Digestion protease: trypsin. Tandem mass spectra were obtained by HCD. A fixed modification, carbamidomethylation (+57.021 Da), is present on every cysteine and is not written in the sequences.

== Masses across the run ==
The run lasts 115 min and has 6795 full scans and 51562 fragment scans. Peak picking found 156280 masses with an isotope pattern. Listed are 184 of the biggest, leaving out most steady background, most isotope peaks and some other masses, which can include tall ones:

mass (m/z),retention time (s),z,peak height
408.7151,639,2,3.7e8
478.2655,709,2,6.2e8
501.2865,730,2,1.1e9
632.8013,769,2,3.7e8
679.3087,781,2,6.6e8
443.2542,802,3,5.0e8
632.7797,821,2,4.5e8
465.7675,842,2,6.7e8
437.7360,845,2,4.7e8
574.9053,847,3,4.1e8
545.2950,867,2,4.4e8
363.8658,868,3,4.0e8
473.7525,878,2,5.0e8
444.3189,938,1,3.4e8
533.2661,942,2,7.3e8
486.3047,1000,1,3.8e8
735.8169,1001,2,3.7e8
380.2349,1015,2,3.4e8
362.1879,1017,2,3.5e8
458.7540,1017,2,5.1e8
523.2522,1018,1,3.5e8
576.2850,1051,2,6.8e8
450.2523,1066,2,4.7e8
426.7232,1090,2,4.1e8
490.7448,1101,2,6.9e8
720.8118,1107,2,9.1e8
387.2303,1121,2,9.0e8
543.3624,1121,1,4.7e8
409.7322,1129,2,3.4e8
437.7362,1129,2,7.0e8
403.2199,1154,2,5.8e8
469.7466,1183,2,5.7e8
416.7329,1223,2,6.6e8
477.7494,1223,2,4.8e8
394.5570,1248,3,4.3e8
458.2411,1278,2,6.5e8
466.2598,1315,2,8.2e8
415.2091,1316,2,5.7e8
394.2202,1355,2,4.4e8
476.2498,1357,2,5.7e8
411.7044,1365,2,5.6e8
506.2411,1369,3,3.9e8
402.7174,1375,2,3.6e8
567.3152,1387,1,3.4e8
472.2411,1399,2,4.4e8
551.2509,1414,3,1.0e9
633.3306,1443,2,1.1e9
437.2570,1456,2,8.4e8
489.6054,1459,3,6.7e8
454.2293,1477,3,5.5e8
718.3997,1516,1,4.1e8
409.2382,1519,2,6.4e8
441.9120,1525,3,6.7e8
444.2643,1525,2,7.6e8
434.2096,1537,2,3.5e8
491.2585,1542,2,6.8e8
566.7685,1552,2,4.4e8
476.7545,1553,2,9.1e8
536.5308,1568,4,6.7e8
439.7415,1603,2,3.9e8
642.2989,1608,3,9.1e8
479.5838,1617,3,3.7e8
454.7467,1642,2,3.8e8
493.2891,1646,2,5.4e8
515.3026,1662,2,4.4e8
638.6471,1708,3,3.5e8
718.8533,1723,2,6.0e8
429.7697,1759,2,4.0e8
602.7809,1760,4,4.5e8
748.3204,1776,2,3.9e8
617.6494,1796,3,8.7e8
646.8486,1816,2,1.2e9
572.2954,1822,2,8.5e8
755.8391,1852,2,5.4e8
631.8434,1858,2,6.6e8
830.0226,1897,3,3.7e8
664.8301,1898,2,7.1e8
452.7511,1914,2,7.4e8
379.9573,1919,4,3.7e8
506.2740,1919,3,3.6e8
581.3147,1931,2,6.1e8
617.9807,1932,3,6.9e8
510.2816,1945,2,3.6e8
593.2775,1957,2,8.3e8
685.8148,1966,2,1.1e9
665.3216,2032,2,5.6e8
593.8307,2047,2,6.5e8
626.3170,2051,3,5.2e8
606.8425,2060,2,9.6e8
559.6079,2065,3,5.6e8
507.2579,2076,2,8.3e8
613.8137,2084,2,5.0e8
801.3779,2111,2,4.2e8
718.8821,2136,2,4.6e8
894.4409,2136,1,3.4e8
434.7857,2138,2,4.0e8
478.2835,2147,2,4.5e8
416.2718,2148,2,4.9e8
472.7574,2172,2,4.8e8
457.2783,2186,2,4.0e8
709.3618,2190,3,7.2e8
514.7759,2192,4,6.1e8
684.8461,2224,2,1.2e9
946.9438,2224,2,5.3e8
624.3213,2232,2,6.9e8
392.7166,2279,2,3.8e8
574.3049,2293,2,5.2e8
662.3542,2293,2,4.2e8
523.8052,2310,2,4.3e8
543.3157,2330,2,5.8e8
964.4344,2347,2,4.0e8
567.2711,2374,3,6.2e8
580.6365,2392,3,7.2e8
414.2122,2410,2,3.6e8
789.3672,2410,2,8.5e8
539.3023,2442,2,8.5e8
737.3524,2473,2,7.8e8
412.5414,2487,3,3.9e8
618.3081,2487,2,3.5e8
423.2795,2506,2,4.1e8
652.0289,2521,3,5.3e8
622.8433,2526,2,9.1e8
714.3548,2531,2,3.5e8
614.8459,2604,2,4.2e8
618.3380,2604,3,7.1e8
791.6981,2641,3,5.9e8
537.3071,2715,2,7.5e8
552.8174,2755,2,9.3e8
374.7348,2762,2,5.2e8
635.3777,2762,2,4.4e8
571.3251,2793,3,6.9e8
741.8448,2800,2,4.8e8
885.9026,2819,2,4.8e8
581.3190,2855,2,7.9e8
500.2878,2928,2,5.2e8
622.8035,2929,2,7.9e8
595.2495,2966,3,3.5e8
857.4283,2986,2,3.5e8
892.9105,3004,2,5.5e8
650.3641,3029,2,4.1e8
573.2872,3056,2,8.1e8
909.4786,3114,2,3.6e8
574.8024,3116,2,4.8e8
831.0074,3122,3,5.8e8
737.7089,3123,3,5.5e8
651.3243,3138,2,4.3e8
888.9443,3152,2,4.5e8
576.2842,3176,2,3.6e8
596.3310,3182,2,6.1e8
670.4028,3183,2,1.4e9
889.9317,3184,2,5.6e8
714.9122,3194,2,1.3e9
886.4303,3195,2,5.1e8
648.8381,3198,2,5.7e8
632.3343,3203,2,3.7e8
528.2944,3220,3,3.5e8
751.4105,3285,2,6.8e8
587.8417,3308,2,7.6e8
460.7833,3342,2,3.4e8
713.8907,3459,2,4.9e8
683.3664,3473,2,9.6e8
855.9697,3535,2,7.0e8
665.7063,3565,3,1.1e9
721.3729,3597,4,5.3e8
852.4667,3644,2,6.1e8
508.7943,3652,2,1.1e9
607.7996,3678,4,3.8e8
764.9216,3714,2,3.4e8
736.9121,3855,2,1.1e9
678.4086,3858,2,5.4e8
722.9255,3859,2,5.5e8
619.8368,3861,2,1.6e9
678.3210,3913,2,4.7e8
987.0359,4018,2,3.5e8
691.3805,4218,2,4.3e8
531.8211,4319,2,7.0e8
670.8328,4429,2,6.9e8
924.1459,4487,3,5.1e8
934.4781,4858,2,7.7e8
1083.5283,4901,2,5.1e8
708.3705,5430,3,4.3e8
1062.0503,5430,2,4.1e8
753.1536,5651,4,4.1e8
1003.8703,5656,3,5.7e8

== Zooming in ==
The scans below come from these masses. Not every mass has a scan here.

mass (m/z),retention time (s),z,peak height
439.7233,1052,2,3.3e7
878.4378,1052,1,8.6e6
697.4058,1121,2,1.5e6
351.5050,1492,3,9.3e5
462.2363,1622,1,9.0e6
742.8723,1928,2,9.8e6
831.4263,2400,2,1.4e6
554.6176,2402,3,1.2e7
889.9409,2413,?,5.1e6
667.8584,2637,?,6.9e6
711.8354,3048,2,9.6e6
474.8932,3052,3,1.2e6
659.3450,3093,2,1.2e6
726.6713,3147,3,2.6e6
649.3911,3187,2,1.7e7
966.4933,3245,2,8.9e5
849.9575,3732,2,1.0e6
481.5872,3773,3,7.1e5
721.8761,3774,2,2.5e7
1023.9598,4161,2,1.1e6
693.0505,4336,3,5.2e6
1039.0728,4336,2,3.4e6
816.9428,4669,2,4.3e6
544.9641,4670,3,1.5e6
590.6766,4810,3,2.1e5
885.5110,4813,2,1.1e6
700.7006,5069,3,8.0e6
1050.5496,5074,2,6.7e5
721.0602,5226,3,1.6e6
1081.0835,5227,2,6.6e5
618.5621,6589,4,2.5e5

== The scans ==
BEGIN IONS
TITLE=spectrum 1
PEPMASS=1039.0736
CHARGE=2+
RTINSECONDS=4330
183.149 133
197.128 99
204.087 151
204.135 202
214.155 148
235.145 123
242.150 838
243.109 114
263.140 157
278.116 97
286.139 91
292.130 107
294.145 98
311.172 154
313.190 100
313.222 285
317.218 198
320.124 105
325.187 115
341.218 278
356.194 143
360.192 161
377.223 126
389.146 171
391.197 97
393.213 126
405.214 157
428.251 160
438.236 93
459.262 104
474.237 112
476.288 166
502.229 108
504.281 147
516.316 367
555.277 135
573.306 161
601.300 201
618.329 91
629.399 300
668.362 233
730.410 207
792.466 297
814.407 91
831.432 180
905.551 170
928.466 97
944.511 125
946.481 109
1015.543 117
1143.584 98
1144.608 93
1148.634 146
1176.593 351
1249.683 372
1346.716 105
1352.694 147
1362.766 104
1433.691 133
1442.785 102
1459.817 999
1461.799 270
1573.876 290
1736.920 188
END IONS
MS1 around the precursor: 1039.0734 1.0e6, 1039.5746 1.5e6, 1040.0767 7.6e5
What each peak is: y2 +GK at 204.14 | y3 +L at 317.22 | y5 +AQ at 516.32 | y6 +L at 629.40 | y7 +Y at 792.47 | y8 +L at 905.55 | y10 +NE at 1148.63 | y11 +T at 1249.68 | y12 +I at 1362.77 | y13 +P at 1459.82 | y13^2 at 730.41 | y14 +N at 1573.88 | y15 +Y at 1736.92 | b3 +AGI at 242.15 | b4 +V at 341.22 | b5 +Y at 504.28 | b6 +N at 618.33 | y4-NH3 at 428.25 | y13-NH3 at 1442.79 | b6-NH3 at 601.30 | a3 at 214.16 | a4 at 313.22 | a5 at 476.29 | int. VY-CO at 235.15 | int. VY at 263.14 | int. YN at 278.12 | int. LAQ at 313.19 | int. NPI at 325.19 | int. VYNP at 474.24 | int. PITNE at 555.28 | int. PITNEL at 668.36
Putative peptide: AGIVYNPITNELYLAQLGK [firm, 99%]

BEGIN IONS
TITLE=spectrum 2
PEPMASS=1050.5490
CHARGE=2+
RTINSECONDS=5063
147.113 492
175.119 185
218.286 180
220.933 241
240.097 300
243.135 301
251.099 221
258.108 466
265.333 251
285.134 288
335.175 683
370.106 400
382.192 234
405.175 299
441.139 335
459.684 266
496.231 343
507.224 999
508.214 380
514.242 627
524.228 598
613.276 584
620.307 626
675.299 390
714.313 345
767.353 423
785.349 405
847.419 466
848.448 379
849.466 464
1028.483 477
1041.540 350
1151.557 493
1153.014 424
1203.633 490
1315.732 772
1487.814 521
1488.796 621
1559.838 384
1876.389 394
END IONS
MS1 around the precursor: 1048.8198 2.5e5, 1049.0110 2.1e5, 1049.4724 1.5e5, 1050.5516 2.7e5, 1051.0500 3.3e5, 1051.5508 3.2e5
What each peak is: y1 +K at 147.11 | y3 +GM at 335.18 | y5 +GD at 507.22 | y6 +L at 620.31 | y8 +NL at 847.42 | y12 at 1315.73 | y14 +TA at 1487.81 | y16^2 +HA at 848.45 | b2 +EQ at 258.11 | b3 +F at 405.18 | b5 +HA at 613.28 | b6 +T at 714.31 | b7 +A at 785.35 | b9^2 +IE at 514.24 | b2-H2O at 240.10 | b4-H2O at 524.23 | b7-H2O at 767.35 | p-H2O^2 at 1041.54 | int. IE at 243.14 | int. FH at 285.13
Putative peptide: EQFHATAIEILNLLGDGMK [firm, 99%]

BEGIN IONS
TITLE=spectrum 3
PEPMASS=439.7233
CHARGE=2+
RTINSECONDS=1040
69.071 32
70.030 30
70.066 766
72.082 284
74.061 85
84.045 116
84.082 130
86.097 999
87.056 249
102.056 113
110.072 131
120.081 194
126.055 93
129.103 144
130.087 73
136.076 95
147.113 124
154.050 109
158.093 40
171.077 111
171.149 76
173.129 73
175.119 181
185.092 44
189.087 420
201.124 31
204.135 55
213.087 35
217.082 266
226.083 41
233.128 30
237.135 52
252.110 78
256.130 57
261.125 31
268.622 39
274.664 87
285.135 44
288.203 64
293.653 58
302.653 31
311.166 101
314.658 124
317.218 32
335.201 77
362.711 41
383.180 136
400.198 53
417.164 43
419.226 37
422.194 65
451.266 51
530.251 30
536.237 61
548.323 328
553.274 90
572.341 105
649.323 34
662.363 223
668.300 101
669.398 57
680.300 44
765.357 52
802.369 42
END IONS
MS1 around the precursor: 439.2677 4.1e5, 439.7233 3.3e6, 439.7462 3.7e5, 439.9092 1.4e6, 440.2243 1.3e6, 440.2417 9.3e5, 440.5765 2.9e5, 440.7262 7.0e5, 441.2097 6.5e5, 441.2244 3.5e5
What each peak is: y1 +R at 175.12 | y2 +L at 288.20 | y3 +Y at 451.27 | y4 +P at 548.32 | y4^2 at 274.66 | y5 +N at 662.36 | b2 +SE at 217.08 | y1-NH3 at 158.09 | a2 at 189.09 | int. PY-CO at 233.13 | int. PY at 261.13 | immonium P at 70.07 | immonium E-H2O at 84.05 | immonium L/I at 86.10 | immonium N at 87.06 | immonium E at 102.06 | immonium Y at 136.08
Putative peptide: SENPYLR [firm, 99%]
Probably mixed in: FHHNIPPSALGK (3+), giving y1 at 147.11 | y2 at 204.14 | b2 at 285.14 | y3 at 317.22 | b3 at 422.19 | b4 at 536.24 | y6 at 572.34 | b5 at 649.32 | y7 at 669.40

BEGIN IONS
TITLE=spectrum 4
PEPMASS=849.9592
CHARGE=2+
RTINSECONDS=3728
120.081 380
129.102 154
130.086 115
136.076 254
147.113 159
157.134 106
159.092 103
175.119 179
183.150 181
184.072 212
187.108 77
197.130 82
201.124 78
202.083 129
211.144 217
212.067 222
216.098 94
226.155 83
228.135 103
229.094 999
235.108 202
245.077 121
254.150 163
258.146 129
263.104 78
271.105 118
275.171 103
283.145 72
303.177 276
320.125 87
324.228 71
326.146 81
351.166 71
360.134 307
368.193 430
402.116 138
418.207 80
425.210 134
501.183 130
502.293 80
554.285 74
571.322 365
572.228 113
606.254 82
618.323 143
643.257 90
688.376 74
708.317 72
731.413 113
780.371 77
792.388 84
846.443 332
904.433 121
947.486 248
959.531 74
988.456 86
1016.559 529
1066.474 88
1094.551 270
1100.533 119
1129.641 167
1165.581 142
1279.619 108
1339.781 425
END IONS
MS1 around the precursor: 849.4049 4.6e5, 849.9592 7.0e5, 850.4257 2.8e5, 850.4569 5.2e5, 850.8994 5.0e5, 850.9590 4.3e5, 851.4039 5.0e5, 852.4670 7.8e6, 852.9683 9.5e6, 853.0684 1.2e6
What each peak is: y1 +K at 147.11 | y2 +Q at 275.17 | y4 +QV at 502.29 | y5 +W at 688.38 | y7 +GT at 846.44 | y8 +I at 959.53 | y9 +G at 1016.56 | y10 +I at 1129.64 | y12 +PL at 1339.78 | b2 +NN at 229.09 | b3 +M at 360.13 | y1-H2O at 129.10 | y1-NH3 at 130.09 | y2-NH3 at 258.15 | b2-NH3 at 212.07 | int. GIG at 228.14 | int. PLI at 324.23 | immonium W at 159.09
Putative peptide: NNMPLIGIGTWQVQK [firm, 99%]

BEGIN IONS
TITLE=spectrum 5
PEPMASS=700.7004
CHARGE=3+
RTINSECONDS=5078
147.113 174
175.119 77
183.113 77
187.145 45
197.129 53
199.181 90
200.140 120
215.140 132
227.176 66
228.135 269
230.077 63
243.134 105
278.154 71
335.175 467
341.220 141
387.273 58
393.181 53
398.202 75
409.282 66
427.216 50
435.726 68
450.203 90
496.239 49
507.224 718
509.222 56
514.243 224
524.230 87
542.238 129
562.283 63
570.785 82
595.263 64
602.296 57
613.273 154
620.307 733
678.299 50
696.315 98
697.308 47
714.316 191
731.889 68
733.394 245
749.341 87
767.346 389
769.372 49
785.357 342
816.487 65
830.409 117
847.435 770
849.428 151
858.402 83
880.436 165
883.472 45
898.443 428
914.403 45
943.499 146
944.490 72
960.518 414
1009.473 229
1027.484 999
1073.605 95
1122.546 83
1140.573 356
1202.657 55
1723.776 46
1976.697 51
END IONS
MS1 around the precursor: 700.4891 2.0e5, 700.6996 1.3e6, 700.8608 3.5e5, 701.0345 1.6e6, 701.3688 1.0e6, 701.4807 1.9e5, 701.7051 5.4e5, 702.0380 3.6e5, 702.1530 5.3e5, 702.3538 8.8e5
The same neutral mass as scan 2, at another charge and at about the same time. Recurring here: scan 2's b6, b7, b9^2, y1, y3, y5, y6 and y8.
What each peak is: y1 +K at 147.11 | y2 +M at 278.15 | y3 +G at 335.18 | y4 +D at 450.20 | y5 +G at 507.22 | y6 +L at 620.31 | y7 +L at 733.39 | y8 +N at 847.44 | y9 +L at 960.52 | y10 +I at 1073.61 | y11 +E at 1202.66 | b4 at 542.24 | b5 +A at 613.27 | b6 +T at 714.32 | b7 +A at 785.36 | b7^2 at 393.18 | b8 +I at 898.44 | b9 +E at 1027.48 | b9^2 at 514.24 | b10 +I at 1140.57 | b10^2 at 570.79 | y6-H2O at 602.30 | y8-NH3 at 830.41 | y9-NH3 at 943.50 | b4-H2O at 524.23 | b5-H2O at 595.26 | b6-H2O at 696.32 | b7-H2O at 767.35 | b8-H2O at 880.44 | b9-H2O at 1009.47 | b13-H2O^2 at 731.89 | int. IL-CO at 199.18 | int. LN-CO at 200.14 | int. IE-CO at 215.14 | int. IL at 227.18 | int. LN at 228.14 | int. GDG at 230.08 | int. IE at 243.13 | int. ILN at 341.22
Putative peptide: EQFHATAIEILNLLGDGMK [firm, 99%]

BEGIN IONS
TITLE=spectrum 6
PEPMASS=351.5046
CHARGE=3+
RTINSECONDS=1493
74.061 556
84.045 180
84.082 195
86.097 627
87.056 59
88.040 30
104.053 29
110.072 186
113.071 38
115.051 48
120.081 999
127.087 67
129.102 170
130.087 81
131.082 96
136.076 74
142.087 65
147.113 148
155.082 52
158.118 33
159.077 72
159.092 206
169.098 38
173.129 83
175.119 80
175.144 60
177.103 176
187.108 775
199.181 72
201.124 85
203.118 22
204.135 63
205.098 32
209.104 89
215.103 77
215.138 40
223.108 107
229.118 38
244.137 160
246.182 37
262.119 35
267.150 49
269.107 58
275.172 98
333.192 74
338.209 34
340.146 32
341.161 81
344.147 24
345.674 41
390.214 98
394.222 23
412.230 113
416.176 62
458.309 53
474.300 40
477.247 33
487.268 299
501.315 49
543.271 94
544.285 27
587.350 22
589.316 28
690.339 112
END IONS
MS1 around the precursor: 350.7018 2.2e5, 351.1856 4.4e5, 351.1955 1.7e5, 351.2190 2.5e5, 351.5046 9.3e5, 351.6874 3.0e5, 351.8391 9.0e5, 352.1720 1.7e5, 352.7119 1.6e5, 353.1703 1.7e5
What each peak is: y1 +K at 147.11 | y1^2 at 74.06 | y2 +G at 204.14 | y3 +A at 275.17 | y4 +H at 412.23 | y5 +M at 543.27 | y6 +F at 690.34 | y6^2 at 345.67 | b2 +TG at 159.08 | y1-H2O at 129.10 | y1-NH3 at 130.09 | y2-NH3 at 187.11 | y4-H2O at 394.22 | a2 at 131.08 | int. GG-CO at 87.06 | int. GG at 115.05 | int. GF-CO at 177.10 | int. GF at 205.10 | int. HA at 209.10 | int. GGF at 262.12 | int. MH at 269.11 | int. MHA at 340.15 | int. FMH at 416.18 | immonium K-NH3 at 84.08 | immonium M at 104.05 | immonium H at 110.07 | immonium F at 120.08
Putative peptide: TGGFFMHAGK [firm, 99%]

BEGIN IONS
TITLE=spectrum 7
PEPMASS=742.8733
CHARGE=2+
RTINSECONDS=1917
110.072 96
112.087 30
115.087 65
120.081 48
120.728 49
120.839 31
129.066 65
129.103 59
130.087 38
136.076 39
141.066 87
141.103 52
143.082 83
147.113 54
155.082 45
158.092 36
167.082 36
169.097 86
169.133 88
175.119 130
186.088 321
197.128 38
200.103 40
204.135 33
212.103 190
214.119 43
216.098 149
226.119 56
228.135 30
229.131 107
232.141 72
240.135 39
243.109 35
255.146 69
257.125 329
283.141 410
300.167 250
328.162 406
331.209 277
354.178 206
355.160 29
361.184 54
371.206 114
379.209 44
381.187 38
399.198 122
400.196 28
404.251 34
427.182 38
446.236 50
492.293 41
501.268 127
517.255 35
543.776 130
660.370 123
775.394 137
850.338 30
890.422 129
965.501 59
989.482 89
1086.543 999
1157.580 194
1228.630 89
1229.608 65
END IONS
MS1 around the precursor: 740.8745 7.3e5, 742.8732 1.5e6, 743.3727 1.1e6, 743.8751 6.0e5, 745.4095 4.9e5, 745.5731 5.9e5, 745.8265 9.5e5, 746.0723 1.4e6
What each peak is: y1 +R at 175.12 | y2 +G at 232.14 | y3 +V at 331.21 | y4 +D at 446.24 | y6 +TI at 660.37 | y7 +D at 775.39 | y8 +D at 890.42 | y9 +V at 989.48 | y10 +P at 1086.54 | y10^2 at 543.78 | y11 +A at 1157.58 | b3 +GGA at 186.09 | b4 +A at 257.13 | b5 +A at 328.16 | b6 +A at 399.20 | b6-H2O at 381.19 | a3 at 158.09 | a4 at 229.13 | a5 at 300.17 | a6 at 371.21 | int. AA-CO at 115.09 | int. GA at 129.07 | int. AP-CO at 141.10 | int. AA at 143.08 | int. AP at 169.10 | int. PV-CO at 169.13 | int. PV at 197.13 | int. GAA at 200.10 | int. AAA at 214.12 | int. AAP at 240.14 | int. PVDD at 427.18 | immonium R-NH3 at 112.09
Putative peptide: GGAAAAPVDDTIDVGR [firm, 99%]

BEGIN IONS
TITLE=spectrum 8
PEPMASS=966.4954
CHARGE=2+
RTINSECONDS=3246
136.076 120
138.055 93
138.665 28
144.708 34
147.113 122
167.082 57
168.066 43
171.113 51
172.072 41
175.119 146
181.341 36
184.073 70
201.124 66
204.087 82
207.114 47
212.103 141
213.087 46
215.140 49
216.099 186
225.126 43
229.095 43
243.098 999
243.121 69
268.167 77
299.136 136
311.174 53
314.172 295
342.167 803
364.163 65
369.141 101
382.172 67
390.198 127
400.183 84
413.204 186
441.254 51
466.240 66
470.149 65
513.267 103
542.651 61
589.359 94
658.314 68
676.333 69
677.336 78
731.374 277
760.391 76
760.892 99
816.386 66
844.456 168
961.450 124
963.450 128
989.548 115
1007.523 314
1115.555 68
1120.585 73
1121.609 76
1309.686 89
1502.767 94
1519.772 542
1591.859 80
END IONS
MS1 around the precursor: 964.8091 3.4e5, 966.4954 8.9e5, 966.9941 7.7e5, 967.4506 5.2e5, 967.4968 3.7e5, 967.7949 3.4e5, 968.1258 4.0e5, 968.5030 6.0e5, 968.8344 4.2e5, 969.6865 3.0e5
What each peak is: y1 +K at 147.11 | y3 +NE at 390.20 | y6 +NNL at 731.37 | y7 +I at 844.46 | y8 +Y at 1007.52 | y13 at 1519.77 | y13^2 at 760.39 | b2 +(ac)-AE at 243.10 | b3 +V at 342.17 | b4 +A at 413.20 | y13-NH3 at 1502.77 | a3 at 314.17 | int. VA at 171.11 | int. PN at 212.10 | int. TL at 215.14 | int. NN at 229.10 | int. VAP at 268.17 | int. PNS at 299.14 | int. PNST at 400.18 | int. PNSTL at 513.27 | int. PNSTLY at 676.33 | immonium Y at 136.08 | y13^2 isotope at 760.89
Putative peptide: (ac)-AEVAPNSTLYINNLNEK [firm, 99%]

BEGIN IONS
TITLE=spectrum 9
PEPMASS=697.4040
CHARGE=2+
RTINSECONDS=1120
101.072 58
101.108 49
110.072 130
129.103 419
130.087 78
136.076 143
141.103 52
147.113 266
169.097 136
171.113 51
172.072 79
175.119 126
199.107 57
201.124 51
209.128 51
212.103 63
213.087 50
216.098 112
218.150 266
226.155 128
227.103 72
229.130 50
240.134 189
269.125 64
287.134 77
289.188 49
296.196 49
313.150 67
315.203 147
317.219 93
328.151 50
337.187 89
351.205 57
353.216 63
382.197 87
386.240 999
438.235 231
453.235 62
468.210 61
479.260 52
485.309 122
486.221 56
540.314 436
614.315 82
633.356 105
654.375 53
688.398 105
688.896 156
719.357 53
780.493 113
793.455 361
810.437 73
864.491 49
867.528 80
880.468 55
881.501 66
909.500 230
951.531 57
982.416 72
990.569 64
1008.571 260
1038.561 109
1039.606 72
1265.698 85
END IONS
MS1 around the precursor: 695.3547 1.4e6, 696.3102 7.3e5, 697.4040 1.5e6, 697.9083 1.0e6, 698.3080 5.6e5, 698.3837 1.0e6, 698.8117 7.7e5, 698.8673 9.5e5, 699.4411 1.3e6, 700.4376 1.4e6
What each peak is: y1 +K at 147.11 | y2 +A at 218.15 | y3 +A at 289.19 | y4 +P at 386.24 | y5 +V at 485.31 | y8 +PVV at 780.49 | y9 +S at 867.53 | y11 +TA at 1039.61 | y13 +PE at 1265.70 | y13^2 at 633.36 | b2 +KP at 226.16 | b6 at 614.32 | b8 +PV at 810.44 | b9 +V at 909.50 | b10 +V at 1008.57 | y1-H2O at 129.10 | y1-NH3 at 130.09 | y2-NH3 at 201.12 | b2-NH3 at 209.13 | b3-H2O at 337.19 | b4-H2O at 438.24 | b10-H2O at 990.57 | a1 at 101.11 | p-H2O^2 at 688.40 | p-NH3^2 at 688.90 | int. PA-CO at 141.10 | int. PA at 169.10 | int. PE-CO at 199.11 | int. PE at 227.10 | int. PAA at 240.13 | int. PVV at 296.20 | int. PET at 328.15 | int. PETAS at 486.22
Putative peptide: KPETASPVVVPAAK [good, 90%]

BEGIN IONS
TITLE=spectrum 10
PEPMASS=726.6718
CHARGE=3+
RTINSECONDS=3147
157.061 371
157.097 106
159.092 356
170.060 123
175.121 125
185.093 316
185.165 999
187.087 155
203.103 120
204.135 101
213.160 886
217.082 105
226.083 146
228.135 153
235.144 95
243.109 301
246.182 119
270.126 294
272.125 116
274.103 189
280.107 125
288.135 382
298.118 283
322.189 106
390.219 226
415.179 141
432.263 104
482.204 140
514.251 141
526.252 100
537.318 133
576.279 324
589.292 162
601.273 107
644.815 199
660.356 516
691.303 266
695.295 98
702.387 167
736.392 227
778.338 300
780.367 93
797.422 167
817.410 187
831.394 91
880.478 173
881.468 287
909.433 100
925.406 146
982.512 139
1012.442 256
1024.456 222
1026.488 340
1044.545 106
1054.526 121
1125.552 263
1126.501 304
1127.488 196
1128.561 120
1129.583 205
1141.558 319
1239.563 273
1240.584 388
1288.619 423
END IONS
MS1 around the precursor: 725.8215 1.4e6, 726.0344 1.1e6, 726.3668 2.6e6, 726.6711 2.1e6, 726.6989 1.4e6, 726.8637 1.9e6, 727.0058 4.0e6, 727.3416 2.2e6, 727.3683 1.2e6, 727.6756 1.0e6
What each peak is: y2 +VK at 246.18 | y3 +W at 432.26 | y5 +PM at 660.36 | y6 +H at 797.42 | y8 +ND at 1026.49 | y9 +V at 1125.55 | y10 +Y at 1288.62 | y10^2 at 644.82 | y13^2 +DGV at 780.37 | b2-H2O at 298.12 | b5-H2O at 601.27 | a2 at 288.14 | int. DGV at 272.13 | int. TDG at 274.10 | int. PMW at 415.18 | int. PMWV at 514.25 | immonium W at 159.09
Putative peptide: EWTTTDGVYVNDHPMWVK [good, 90%]

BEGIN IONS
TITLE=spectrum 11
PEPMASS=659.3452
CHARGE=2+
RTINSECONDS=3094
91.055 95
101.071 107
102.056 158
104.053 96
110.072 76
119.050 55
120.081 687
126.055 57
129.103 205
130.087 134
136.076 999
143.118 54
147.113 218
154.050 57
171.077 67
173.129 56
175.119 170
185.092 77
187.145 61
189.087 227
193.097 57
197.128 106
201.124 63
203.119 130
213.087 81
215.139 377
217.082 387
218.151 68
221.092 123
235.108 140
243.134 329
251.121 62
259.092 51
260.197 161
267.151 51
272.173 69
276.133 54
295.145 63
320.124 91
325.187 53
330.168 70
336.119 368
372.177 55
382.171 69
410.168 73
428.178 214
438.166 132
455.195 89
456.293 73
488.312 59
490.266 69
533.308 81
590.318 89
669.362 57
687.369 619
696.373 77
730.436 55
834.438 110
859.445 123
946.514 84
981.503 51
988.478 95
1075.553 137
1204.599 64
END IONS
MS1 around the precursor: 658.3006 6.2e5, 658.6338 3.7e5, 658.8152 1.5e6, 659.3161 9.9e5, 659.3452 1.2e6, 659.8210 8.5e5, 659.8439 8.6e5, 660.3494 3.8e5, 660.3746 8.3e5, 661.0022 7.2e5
What each peak is: y1 +K at 147.11 | y2 +L at 260.20 | y4 +EV at 488.31 | y6 +LE at 730.44 | y8 +SE at 946.51 | y9 +E at 1075.55 | y10 +E at 1204.60 | b2 +IE at 243.13 | b3 +E at 372.18 | y1-H2O at 129.10 | y1-NH3 at 130.09 | a2 at 215.14 | immonium E at 102.06
Putative peptide: IEESELEEVLK [firm, 99%]

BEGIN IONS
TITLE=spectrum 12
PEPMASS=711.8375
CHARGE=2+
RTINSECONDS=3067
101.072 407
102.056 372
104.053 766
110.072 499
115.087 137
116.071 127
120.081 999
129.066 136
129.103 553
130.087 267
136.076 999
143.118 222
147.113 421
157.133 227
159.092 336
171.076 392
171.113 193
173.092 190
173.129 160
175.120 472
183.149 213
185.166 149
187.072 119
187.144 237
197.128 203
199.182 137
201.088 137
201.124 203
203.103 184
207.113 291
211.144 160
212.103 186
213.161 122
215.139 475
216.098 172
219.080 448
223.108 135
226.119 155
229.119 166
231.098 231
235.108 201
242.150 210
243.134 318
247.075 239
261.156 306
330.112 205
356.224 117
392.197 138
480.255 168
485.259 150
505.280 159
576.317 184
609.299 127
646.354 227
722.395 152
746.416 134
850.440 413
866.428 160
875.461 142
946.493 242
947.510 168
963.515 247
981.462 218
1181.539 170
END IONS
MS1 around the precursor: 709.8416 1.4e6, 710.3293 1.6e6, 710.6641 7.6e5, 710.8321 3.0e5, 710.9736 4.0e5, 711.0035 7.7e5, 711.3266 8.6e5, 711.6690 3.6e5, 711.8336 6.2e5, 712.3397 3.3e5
What each peak is: y1 +K at 147.11 | y2 +N at 261.16 | y3 +M at 392.20 | y4 +L at 505.28 | y5 +A at 576.32 | y7 +GL at 746.42 | y8 +E at 875.46 | y9 +A at 946.49 | b2 +DM at 247.08 | y1-H2O at 129.10 | y1-NH3 at 130.09 | b3-H2O at 330.11 | a2 at 219.08 | int. GLA at 242.15 | immonium E at 102.06 | immonium M at 104.05
Putative peptide: DMTEAEGLALMNK [firm, 99%]

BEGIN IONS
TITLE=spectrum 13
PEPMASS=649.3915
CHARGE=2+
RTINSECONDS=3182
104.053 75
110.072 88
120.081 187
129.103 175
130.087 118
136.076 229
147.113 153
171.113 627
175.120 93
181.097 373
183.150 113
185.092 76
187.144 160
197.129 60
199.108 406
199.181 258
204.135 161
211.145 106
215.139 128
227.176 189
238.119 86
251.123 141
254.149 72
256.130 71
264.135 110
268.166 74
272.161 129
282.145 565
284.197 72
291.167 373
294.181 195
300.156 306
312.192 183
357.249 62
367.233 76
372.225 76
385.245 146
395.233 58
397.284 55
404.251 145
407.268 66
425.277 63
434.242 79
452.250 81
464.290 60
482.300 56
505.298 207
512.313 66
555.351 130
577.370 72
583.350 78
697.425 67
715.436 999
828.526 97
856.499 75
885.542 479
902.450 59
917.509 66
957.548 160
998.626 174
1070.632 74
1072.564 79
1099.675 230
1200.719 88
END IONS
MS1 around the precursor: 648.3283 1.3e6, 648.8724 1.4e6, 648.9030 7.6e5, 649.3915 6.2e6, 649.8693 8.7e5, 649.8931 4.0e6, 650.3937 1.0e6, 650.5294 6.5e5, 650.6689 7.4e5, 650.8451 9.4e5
What each peak is: y1 +K at 147.11 | y2 +G at 204.14 | y3 +S at 291.17 | y4 +I at 404.25 | y5 +T at 505.30 | y7 +PL at 715.44 | y8 +L at 828.53 | y9 +G at 885.54 | y10 +L at 998.63 | y11 +T at 1099.68 | y12 +T at 1200.72 | b2 +PT at 199.11 | b3 +T at 300.16 | b6 +LGL at 583.35 | y1-H2O at 129.10 | y1-NH3 at 130.09 | y7-H2O at 697.43 | b2-H2O at 181.10 | b3-H2O at 282.15 | b4-H2O at 395.23 | b5-H2O at 452.25 | a2 at 171.11 | a3 at 272.16 | a6 at 555.35 | int. LP-CO at 183.15 | int. TL-CO at 187.14 | int. TL-H2O at 197.13 | int. LP at 211.15 | int. TL at 215.14 | int. GLP at 268.17 | int. LGL at 284.20 | int. PLT-H2O at 294.18 | int. PLT at 312.19 | int. TLGL at 385.25 | int. LPLT at 425.28
Putative peptide: PTTLGLPLTISGK [firm, 99%]

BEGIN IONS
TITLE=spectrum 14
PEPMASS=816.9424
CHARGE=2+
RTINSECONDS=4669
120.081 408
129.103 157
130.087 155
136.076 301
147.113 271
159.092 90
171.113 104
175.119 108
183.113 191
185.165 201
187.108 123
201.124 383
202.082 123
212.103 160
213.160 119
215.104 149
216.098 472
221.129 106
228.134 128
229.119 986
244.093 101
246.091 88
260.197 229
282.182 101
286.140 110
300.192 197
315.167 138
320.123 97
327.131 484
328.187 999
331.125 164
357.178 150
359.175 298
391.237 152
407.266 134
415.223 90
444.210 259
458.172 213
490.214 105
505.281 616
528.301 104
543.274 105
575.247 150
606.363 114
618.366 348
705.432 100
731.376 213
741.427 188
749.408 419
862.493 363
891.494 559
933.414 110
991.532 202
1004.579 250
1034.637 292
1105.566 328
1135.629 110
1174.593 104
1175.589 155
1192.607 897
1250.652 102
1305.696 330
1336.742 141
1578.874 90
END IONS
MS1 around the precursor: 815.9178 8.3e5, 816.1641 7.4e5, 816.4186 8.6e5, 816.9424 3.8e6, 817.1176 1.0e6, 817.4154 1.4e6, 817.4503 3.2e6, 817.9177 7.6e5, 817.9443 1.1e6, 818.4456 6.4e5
What each peak is: y1 +K at 147.11 | y2 +L at 260.20 | y3 +M at 391.24 | y4 +N at 505.28 | y5 +I at 618.37 | y6 +M at 749.41 | y7 +L at 862.49 | y8 +E at 991.53 | y9 +N at 1105.57 | y10 +S at 1192.61 | y11 +L at 1305.70 | b2 +LD at 229.12 | b3 +V at 328.19 | b5 +LS at 528.30 | y1-H2O at 129.10 | y1-NH3 at 130.09 | y10-H2O at 1174.59 | y10-NH3 at 1175.59 | a2 at 201.12 | a3 at 300.19 | int. VL-CO at 185.17 | int. DV-CO at 187.11 | int. SN at 202.08 | int. VL at 213.16 | int. DV at 215.10 | int. NE-CO at 216.10 | int. IN at 228.13 | int. NE at 244.09 | int. NM at 246.09 | int. LSN at 315.17 | int. SNE at 331.13 | int. NEL at 357.18 | int. MIN at 359.18 | int. DVLS at 415.22 | int. LSNE at 444.21 | int. MINM at 490.21
Putative peptide: LDVLSNELMINMLK [firm, 99%]
Probably mixed in: ATPNDMIGEVAQFIK (2+), giving y3 at 407.27 | y5 at 606.36 | y6 at 705.43 | y8 at 891.49 | y9 at 1004.58 | y11 at 1250.65

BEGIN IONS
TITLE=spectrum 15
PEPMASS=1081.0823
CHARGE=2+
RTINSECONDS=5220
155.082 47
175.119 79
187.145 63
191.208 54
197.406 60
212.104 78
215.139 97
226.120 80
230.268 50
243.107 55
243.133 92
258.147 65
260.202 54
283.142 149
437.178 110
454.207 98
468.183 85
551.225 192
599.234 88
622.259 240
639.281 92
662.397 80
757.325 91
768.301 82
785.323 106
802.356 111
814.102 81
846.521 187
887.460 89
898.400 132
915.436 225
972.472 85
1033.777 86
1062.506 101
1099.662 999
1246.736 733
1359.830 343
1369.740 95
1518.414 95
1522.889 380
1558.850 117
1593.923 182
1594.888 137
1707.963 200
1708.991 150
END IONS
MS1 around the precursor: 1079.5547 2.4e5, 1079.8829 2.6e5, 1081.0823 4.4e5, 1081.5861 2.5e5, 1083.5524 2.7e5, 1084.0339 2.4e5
What each peak is: y1 +R at 175.12 | y6 at 662.40 | y8 +AL at 846.52 | y11 +PGV at 1099.66 | y12 +F at 1246.74 | y13 +I at 1359.83 | y14 +Y at 1522.89 | y15 +A at 1593.92 | y16 +N at 1707.96 | b2 +PG at 155.08 | b3 +Q at 283.14 | b5 +GN at 454.21 | b7 +NA at 639.28 | b8 +Y at 802.36 | b9 +I at 915.44 | b10 +F at 1062.51 | b5-NH3 at 437.18 | b6-NH3 at 551.23 | b7-NH3 at 622.26 | b8-NH3 at 785.32 | b9-NH3 at 898.40
Putative peptide: PGQGNNAYIFPGVALGAVLFR [firm, 99%]

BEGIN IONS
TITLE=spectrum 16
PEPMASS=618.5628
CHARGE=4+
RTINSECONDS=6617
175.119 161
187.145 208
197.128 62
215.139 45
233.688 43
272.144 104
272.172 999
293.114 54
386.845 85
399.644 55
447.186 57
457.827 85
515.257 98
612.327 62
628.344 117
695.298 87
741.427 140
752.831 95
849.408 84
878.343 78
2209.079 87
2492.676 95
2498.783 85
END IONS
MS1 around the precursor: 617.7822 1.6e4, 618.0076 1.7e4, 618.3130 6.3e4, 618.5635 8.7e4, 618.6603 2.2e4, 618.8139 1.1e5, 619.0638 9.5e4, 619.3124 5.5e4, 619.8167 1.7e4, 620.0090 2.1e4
What each peak is: no ion series assigned
Putative peptide: no peptide assigned

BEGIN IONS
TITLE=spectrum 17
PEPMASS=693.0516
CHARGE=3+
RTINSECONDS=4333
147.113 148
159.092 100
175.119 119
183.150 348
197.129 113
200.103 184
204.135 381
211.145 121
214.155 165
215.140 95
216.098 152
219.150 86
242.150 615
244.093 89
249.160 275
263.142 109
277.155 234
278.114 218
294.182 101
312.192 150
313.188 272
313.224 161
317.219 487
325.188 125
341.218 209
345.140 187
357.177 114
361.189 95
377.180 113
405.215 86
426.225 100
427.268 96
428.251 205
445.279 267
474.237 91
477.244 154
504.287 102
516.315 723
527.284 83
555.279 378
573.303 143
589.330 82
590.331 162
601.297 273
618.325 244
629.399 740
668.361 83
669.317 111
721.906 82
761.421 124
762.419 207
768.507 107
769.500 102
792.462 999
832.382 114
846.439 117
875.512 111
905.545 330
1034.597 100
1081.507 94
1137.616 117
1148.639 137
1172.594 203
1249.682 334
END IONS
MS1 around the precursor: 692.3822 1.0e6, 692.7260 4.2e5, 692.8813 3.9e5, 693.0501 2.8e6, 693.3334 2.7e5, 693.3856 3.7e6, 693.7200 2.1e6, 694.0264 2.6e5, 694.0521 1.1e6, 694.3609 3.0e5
The same neutral mass as scan 1, in a different charge state and at about the same time. The peaks in common include scan 1's y2, y3, y5, y6, y7, y8, y10 and y11.
What each peak is: y1 +K at 147.11 | y2 +G at 204.14 | y3 +L at 317.22 | y4 +Q at 445.28 | y5 +A at 516.32 | y6 +L at 629.40 | y7 +Y at 792.46 | y8 +L at 905.55 | y9 +E at 1034.60 | y10 +N at 1148.64 | y11 +T at 1249.68 | b3 +AGI at 242.15 | b4 +V at 341.22 | b5 +Y at 504.29 | b6 +N at 618.33 | b11 at 1172.59 | y4-H2O at 427.27 | y4-NH3 at 428.25 | y13-NH3^2 at 721.91 | b6-NH3 at 601.30 | a3 at 214.16 | a4 at 313.22 | a6 at 590.33 | int. PI-CO at 183.15 | int. IT-H2O at 197.13 | int. AQ at 200.10 | int. PI at 211.15 | int. IT at 215.14 | int. TN at 216.10 | int. NE at 244.09 | int. LY-CO at 249.16 | int. VY at 263.14 | int. LY at 277.16 | int. YN at 278.11 | int. PIT-H2O at 294.18 | int. PIT at 312.19 | int. LAQ at 313.19 | int. NPI at 325.19 | int. TNE at 345.14 | int. NEL at 357.18 | int. VYN at 377.18 | int. VYNP at 474.24 | int. PITNE at 555.28 | int. PITNEL at 668.36
Putative peptide: AGIVYNPITNELYLAQLGK [firm, 99%]

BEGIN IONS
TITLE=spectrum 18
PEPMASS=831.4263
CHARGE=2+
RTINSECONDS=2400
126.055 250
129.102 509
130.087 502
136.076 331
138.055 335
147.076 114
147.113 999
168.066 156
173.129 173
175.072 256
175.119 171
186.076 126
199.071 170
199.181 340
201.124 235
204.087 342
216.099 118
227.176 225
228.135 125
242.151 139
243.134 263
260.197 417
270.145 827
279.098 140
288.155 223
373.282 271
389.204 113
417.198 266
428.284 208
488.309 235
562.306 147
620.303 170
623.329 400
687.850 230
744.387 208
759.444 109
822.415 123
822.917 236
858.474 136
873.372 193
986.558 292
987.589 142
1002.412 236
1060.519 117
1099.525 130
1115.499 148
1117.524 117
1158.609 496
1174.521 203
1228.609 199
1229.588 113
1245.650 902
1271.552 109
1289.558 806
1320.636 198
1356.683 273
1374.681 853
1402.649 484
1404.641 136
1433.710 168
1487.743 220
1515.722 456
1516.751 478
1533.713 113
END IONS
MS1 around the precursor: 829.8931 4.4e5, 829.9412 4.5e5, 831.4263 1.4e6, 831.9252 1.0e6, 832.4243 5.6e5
What each peak is: y1 +K at 147.11 | y2 +L at 260.20 | y3 +L at 373.28 | y4 +D at 488.31 | y6 +RD at 759.44 | y8 +NI at 986.56 | y10 +GD at 1158.61 | y11 +S at 1245.65 | y11^2 at 623.33 | y12 +E at 1374.68 | y12^2 at 687.85 | y13^2 +I at 744.39 | b2 +SS at 175.07 | b3 +I at 288.16 | b4 +E at 417.20 | b11 at 1174.52 | b12 +D at 1289.56 | b13 +L at 1402.65 | b14 +L at 1515.72 | y1-H2O at 129.10 | y1-NH3 at 130.09 | y11-NH3 at 1228.61 | y12-H2O at 1356.68 | b3-H2O at 270.15 | b12-H2O at 1271.55 | a2 at 147.08 | a4 at 389.20 | a14 at 1487.74 | p-H2O^2 at 822.42 | p-NH3^2 at 822.92 | int. SI-CO at 173.13 | int. LL-CO at 199.18 | int. SI at 201.12 | int. LL at 227.18 | int. NI at 228.14 | int. IE at 243.13
Putative peptide: SSIESGDNIRDDLLK [firm, 99%]

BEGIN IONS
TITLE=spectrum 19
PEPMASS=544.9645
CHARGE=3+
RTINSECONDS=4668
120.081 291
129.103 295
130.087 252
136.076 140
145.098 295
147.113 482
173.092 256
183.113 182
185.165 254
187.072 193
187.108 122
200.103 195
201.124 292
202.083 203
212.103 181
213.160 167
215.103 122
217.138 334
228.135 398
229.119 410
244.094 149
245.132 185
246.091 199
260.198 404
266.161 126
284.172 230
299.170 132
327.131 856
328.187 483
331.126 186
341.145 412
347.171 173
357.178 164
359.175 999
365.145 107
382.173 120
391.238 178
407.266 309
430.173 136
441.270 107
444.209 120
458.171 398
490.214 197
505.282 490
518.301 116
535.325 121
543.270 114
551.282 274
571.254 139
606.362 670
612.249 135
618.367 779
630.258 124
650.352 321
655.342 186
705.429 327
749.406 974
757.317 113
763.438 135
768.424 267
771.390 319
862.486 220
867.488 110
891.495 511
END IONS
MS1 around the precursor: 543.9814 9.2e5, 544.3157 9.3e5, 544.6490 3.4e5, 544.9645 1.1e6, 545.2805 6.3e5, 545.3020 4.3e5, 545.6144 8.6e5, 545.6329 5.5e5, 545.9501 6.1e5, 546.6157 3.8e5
The same neutral mass as scan 14, in a different charge state and at about the same time. Recurring here: scan 14's b3, y1, y2, y3, y4, y5, y6 and y7.
What each peak is: y1 +K at 147.11 | y2 +L at 260.20 | y3 +M at 391.24 | y4 +N at 505.28 | y5 +I at 618.37 | y6 +M at 749.41 | y7 +L at 862.49 | b2 +LD at 229.12 | b3 +V at 328.19 | b4 +L at 441.27 | b7 +SNE at 771.39 | y1-H2O at 129.10 | y1-NH3 at 130.09 | a2 at 201.12 | int. SNE at 331.13 | int. NEL at 357.18 | int. MIN at 359.18 | int. LSNE at 444.21 | int. MINM at 490.21
Putative peptide: LDVLSNELMINMLK [firm, 99%]
Probably mixed in: ATPNDMIGEVAQFIK (3+), giving b2 at 173.09 | y3 at 407.27 | y4 at 535.33 | y5 at 606.36 | b6 at 630.26 | y6 at 705.43 | y8 at 891.50

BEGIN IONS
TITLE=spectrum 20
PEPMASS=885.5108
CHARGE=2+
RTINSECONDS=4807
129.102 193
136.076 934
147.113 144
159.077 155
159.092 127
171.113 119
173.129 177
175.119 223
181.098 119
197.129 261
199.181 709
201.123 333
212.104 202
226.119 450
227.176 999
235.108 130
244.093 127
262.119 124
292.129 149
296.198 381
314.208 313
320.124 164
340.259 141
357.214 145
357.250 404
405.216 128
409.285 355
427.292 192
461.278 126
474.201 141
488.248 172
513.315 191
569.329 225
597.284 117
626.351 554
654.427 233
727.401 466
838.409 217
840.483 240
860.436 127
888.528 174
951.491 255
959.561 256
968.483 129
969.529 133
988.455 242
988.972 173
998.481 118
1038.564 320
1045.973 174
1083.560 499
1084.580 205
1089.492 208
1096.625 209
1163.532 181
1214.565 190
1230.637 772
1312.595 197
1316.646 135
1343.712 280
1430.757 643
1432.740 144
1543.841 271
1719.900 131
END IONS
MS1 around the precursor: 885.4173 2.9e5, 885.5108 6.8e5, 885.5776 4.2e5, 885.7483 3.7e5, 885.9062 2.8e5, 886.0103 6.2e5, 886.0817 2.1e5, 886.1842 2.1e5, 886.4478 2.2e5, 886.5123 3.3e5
What each peak is: y1 +K at 147.11 | y3 +PL at 357.25 | y5 +PD at 569.33 | y6 +G at 626.35 | y7 +T at 727.40 | y8 +I at 840.48 | y9 +E at 969.53 | y10 +N at 1083.56 | y11 +F at 1230.64 | y12 +L at 1343.71 | y13 +S at 1430.76 | y14 +I at 1543.84 | b2 +IL at 227.18 | b3 +I at 340.26 | b4 +S at 427.29 | y1-H2O at 129.10 | b4-H2O at 409.29 | a2 at 199.18 | int. TG at 159.08 | int. IS-CO at 173.13 | int. IS at 201.12 | int. NE at 244.09 | int. FN at 262.12 | int. LIS-H2O at 296.20 | int. LIS at 314.21 | int. ISLF at 461.28
Putative peptide: ILISLFNEITGPDPLK [firm, 99%]

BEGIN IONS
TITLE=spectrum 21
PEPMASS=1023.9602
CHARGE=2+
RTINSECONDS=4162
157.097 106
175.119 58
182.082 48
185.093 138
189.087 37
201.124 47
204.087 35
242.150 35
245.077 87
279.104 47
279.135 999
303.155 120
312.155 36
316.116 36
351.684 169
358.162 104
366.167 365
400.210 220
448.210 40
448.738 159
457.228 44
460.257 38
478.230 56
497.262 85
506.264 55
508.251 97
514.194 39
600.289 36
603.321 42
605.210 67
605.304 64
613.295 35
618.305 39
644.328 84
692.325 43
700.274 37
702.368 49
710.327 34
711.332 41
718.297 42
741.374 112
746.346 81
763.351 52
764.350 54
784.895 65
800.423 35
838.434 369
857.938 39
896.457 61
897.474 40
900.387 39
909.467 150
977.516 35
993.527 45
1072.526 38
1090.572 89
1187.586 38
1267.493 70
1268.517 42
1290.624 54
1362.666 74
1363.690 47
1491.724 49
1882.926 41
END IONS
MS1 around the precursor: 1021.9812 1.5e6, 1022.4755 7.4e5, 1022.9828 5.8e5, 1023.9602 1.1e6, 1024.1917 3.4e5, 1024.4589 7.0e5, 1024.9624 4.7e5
What each peak is: y1 +Y at 182.08 | y2 +P at 279.14 | y3 +S at 366.17 | y8 at 909.47 | b3 +EGE at 316.12 | b7 at 764.35 | b12 at 1267.49 | b7-H2O at 746.35 | int. DEI at 358.16
Putative peptide: EGEFSLTGSDDEITSISPY [good, 90%]

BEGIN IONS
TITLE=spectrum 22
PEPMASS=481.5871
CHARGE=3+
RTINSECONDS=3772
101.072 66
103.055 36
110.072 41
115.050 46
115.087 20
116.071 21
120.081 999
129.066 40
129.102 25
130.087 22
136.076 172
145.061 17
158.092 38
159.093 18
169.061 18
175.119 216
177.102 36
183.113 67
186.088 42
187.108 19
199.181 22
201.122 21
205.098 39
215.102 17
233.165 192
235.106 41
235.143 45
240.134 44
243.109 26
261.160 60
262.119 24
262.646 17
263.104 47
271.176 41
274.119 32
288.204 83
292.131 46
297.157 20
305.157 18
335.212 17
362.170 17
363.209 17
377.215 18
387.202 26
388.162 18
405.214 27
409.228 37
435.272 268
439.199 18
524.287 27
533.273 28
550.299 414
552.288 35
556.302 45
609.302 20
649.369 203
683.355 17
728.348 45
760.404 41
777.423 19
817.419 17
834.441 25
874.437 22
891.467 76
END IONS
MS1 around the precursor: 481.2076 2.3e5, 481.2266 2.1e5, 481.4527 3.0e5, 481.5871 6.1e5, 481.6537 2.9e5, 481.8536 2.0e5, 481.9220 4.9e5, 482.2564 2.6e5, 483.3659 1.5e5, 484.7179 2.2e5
What each peak is: y1 +R at 175.12 | y2 +I at 288.20 | y3 +F at 435.27 | y4 +D at 550.30 | y5 +V at 649.37 | y6 +Q at 777.42 | y7 +G at 834.44 | y8 +G at 891.47 | b2 +FL at 261.16 | b4 +SG at 405.21 | b5 +F at 552.29 | b6 +G at 609.30 | y1-NH3 at 158.09 | y2-NH3 at 271.18 | y4-NH3 at 533.27 | y6-NH3 at 760.40 | y7-NH3 at 817.42 | y8-NH3 at 874.44 | b4-H2O at 387.20 | a2 at 233.17 | a5 at 524.29 | int. GG at 115.05 | int. SG at 145.06 | int. GF-CO at 177.10 | int. LS-H2O at 183.11 | int. GQ at 186.09 | int. VD-CO at 187.11 | int. LS at 201.12 | int. GF at 205.10 | int. VD at 215.10 | int. DF-CO at 235.11 | int. GGQ at 243.11 | int. GFG at 262.12 | int. DF at 263.10 | int. SGF-H2O at 274.12 | int. SGF at 292.13 | int. VDF at 362.17 | immonium Q at 101.07 | immonium F at 120.08
Putative peptide: FLSGFGGQVDFIR [firm, 99%]

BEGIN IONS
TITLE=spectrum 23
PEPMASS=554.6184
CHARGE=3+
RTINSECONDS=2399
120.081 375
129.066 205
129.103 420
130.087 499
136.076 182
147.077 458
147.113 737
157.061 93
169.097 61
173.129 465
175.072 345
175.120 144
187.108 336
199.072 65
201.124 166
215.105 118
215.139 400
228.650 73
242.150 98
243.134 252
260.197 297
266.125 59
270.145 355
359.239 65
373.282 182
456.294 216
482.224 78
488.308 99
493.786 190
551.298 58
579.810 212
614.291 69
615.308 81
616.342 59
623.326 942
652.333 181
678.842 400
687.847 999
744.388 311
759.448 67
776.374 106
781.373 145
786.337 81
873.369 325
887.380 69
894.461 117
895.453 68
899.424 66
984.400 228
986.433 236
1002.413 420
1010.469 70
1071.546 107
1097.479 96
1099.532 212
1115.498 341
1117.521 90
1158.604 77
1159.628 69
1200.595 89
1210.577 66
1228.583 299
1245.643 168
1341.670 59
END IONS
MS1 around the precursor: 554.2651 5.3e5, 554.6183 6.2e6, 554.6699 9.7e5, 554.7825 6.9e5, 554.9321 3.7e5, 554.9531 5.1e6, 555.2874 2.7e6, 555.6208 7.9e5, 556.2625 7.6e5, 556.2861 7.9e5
Same neutral mass as scan 18, in a different charge state and at about the same time. Recurring here: scan 18's y2, y3, y4, y10, y11, y11^2, y12^2 and y13^2.
What each peak is: y1 +K at 147.11 | y2 +L at 260.20 | y3 +L at 373.28 | y4 +D at 488.31 | y8^2 at 493.79 | y9^2 +D at 551.30 | y10 +G at 1158.60 | y10^2 at 579.81 | y11 +S at 1245.64 | y11^2 at 623.33 | y12^2 +E at 687.85 | y13^2 +I at 744.39 | b2 +SS at 175.07 | y1-H2O at 129.10 | y1-NH3 at 130.09 | y12-H2O^2 at 678.84 | b2-H2O at 157.06 | b3-H2O at 270.15 | a2 at 147.08 | int. SI-CO at 173.13 | int. SI at 201.12 | int. IE-CO at 215.14 | int. IE at 243.13
Putative peptide: SSIESGDNIRDDLLK [firm, 99%]

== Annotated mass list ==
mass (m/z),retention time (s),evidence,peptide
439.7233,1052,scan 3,SENPYLR
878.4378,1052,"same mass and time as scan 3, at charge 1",SENPYLR
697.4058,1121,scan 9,KPETASPVVVPAAK
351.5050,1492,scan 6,TGGFFMHAGK
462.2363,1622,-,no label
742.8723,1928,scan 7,GGAAAAPVDDTIDVGR
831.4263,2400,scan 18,SSIESGDNIRDDLLK
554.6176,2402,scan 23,SSIESGDNIRDDLLK
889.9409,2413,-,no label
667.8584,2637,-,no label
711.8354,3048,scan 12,DMTEAEGLALMNK
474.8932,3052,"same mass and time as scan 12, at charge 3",DMTEAEGLALMNK
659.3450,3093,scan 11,IEESELEEVLK
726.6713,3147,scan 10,EWTTTDGVYVNDHPMWVK
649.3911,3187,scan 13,PTTLGLPLTISGK
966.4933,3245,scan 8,(ac)-AEVAPNSTLYINNLNEK
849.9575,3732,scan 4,NNMPLIGIGTWQVQK
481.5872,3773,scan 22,FLSGFGGQVDFIR
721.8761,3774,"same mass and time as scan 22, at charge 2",FLSGFGGQVDFIR
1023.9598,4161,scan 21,EGEFSLTGSDDEITSISPY
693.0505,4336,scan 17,AGIVYNPITNELYLAQLGK
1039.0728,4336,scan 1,AGIVYNPITNELYLAQLGK
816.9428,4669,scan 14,LDVLSNELMINMLK
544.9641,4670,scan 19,LDVLSNELMINMLK
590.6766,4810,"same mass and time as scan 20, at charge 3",ILISLFNEITGPDPLK
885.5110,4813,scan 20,ILISLFNEITGPDPLK
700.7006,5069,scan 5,EQFHATAIEILNLLGDGMK
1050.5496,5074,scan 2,EQFHATAIEILNLLGDGMK
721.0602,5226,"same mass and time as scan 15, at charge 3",PGQGNNAYIFPGVALGAVLFR
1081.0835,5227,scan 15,PGQGNNAYIFPGVALGAVLFR
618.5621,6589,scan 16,no label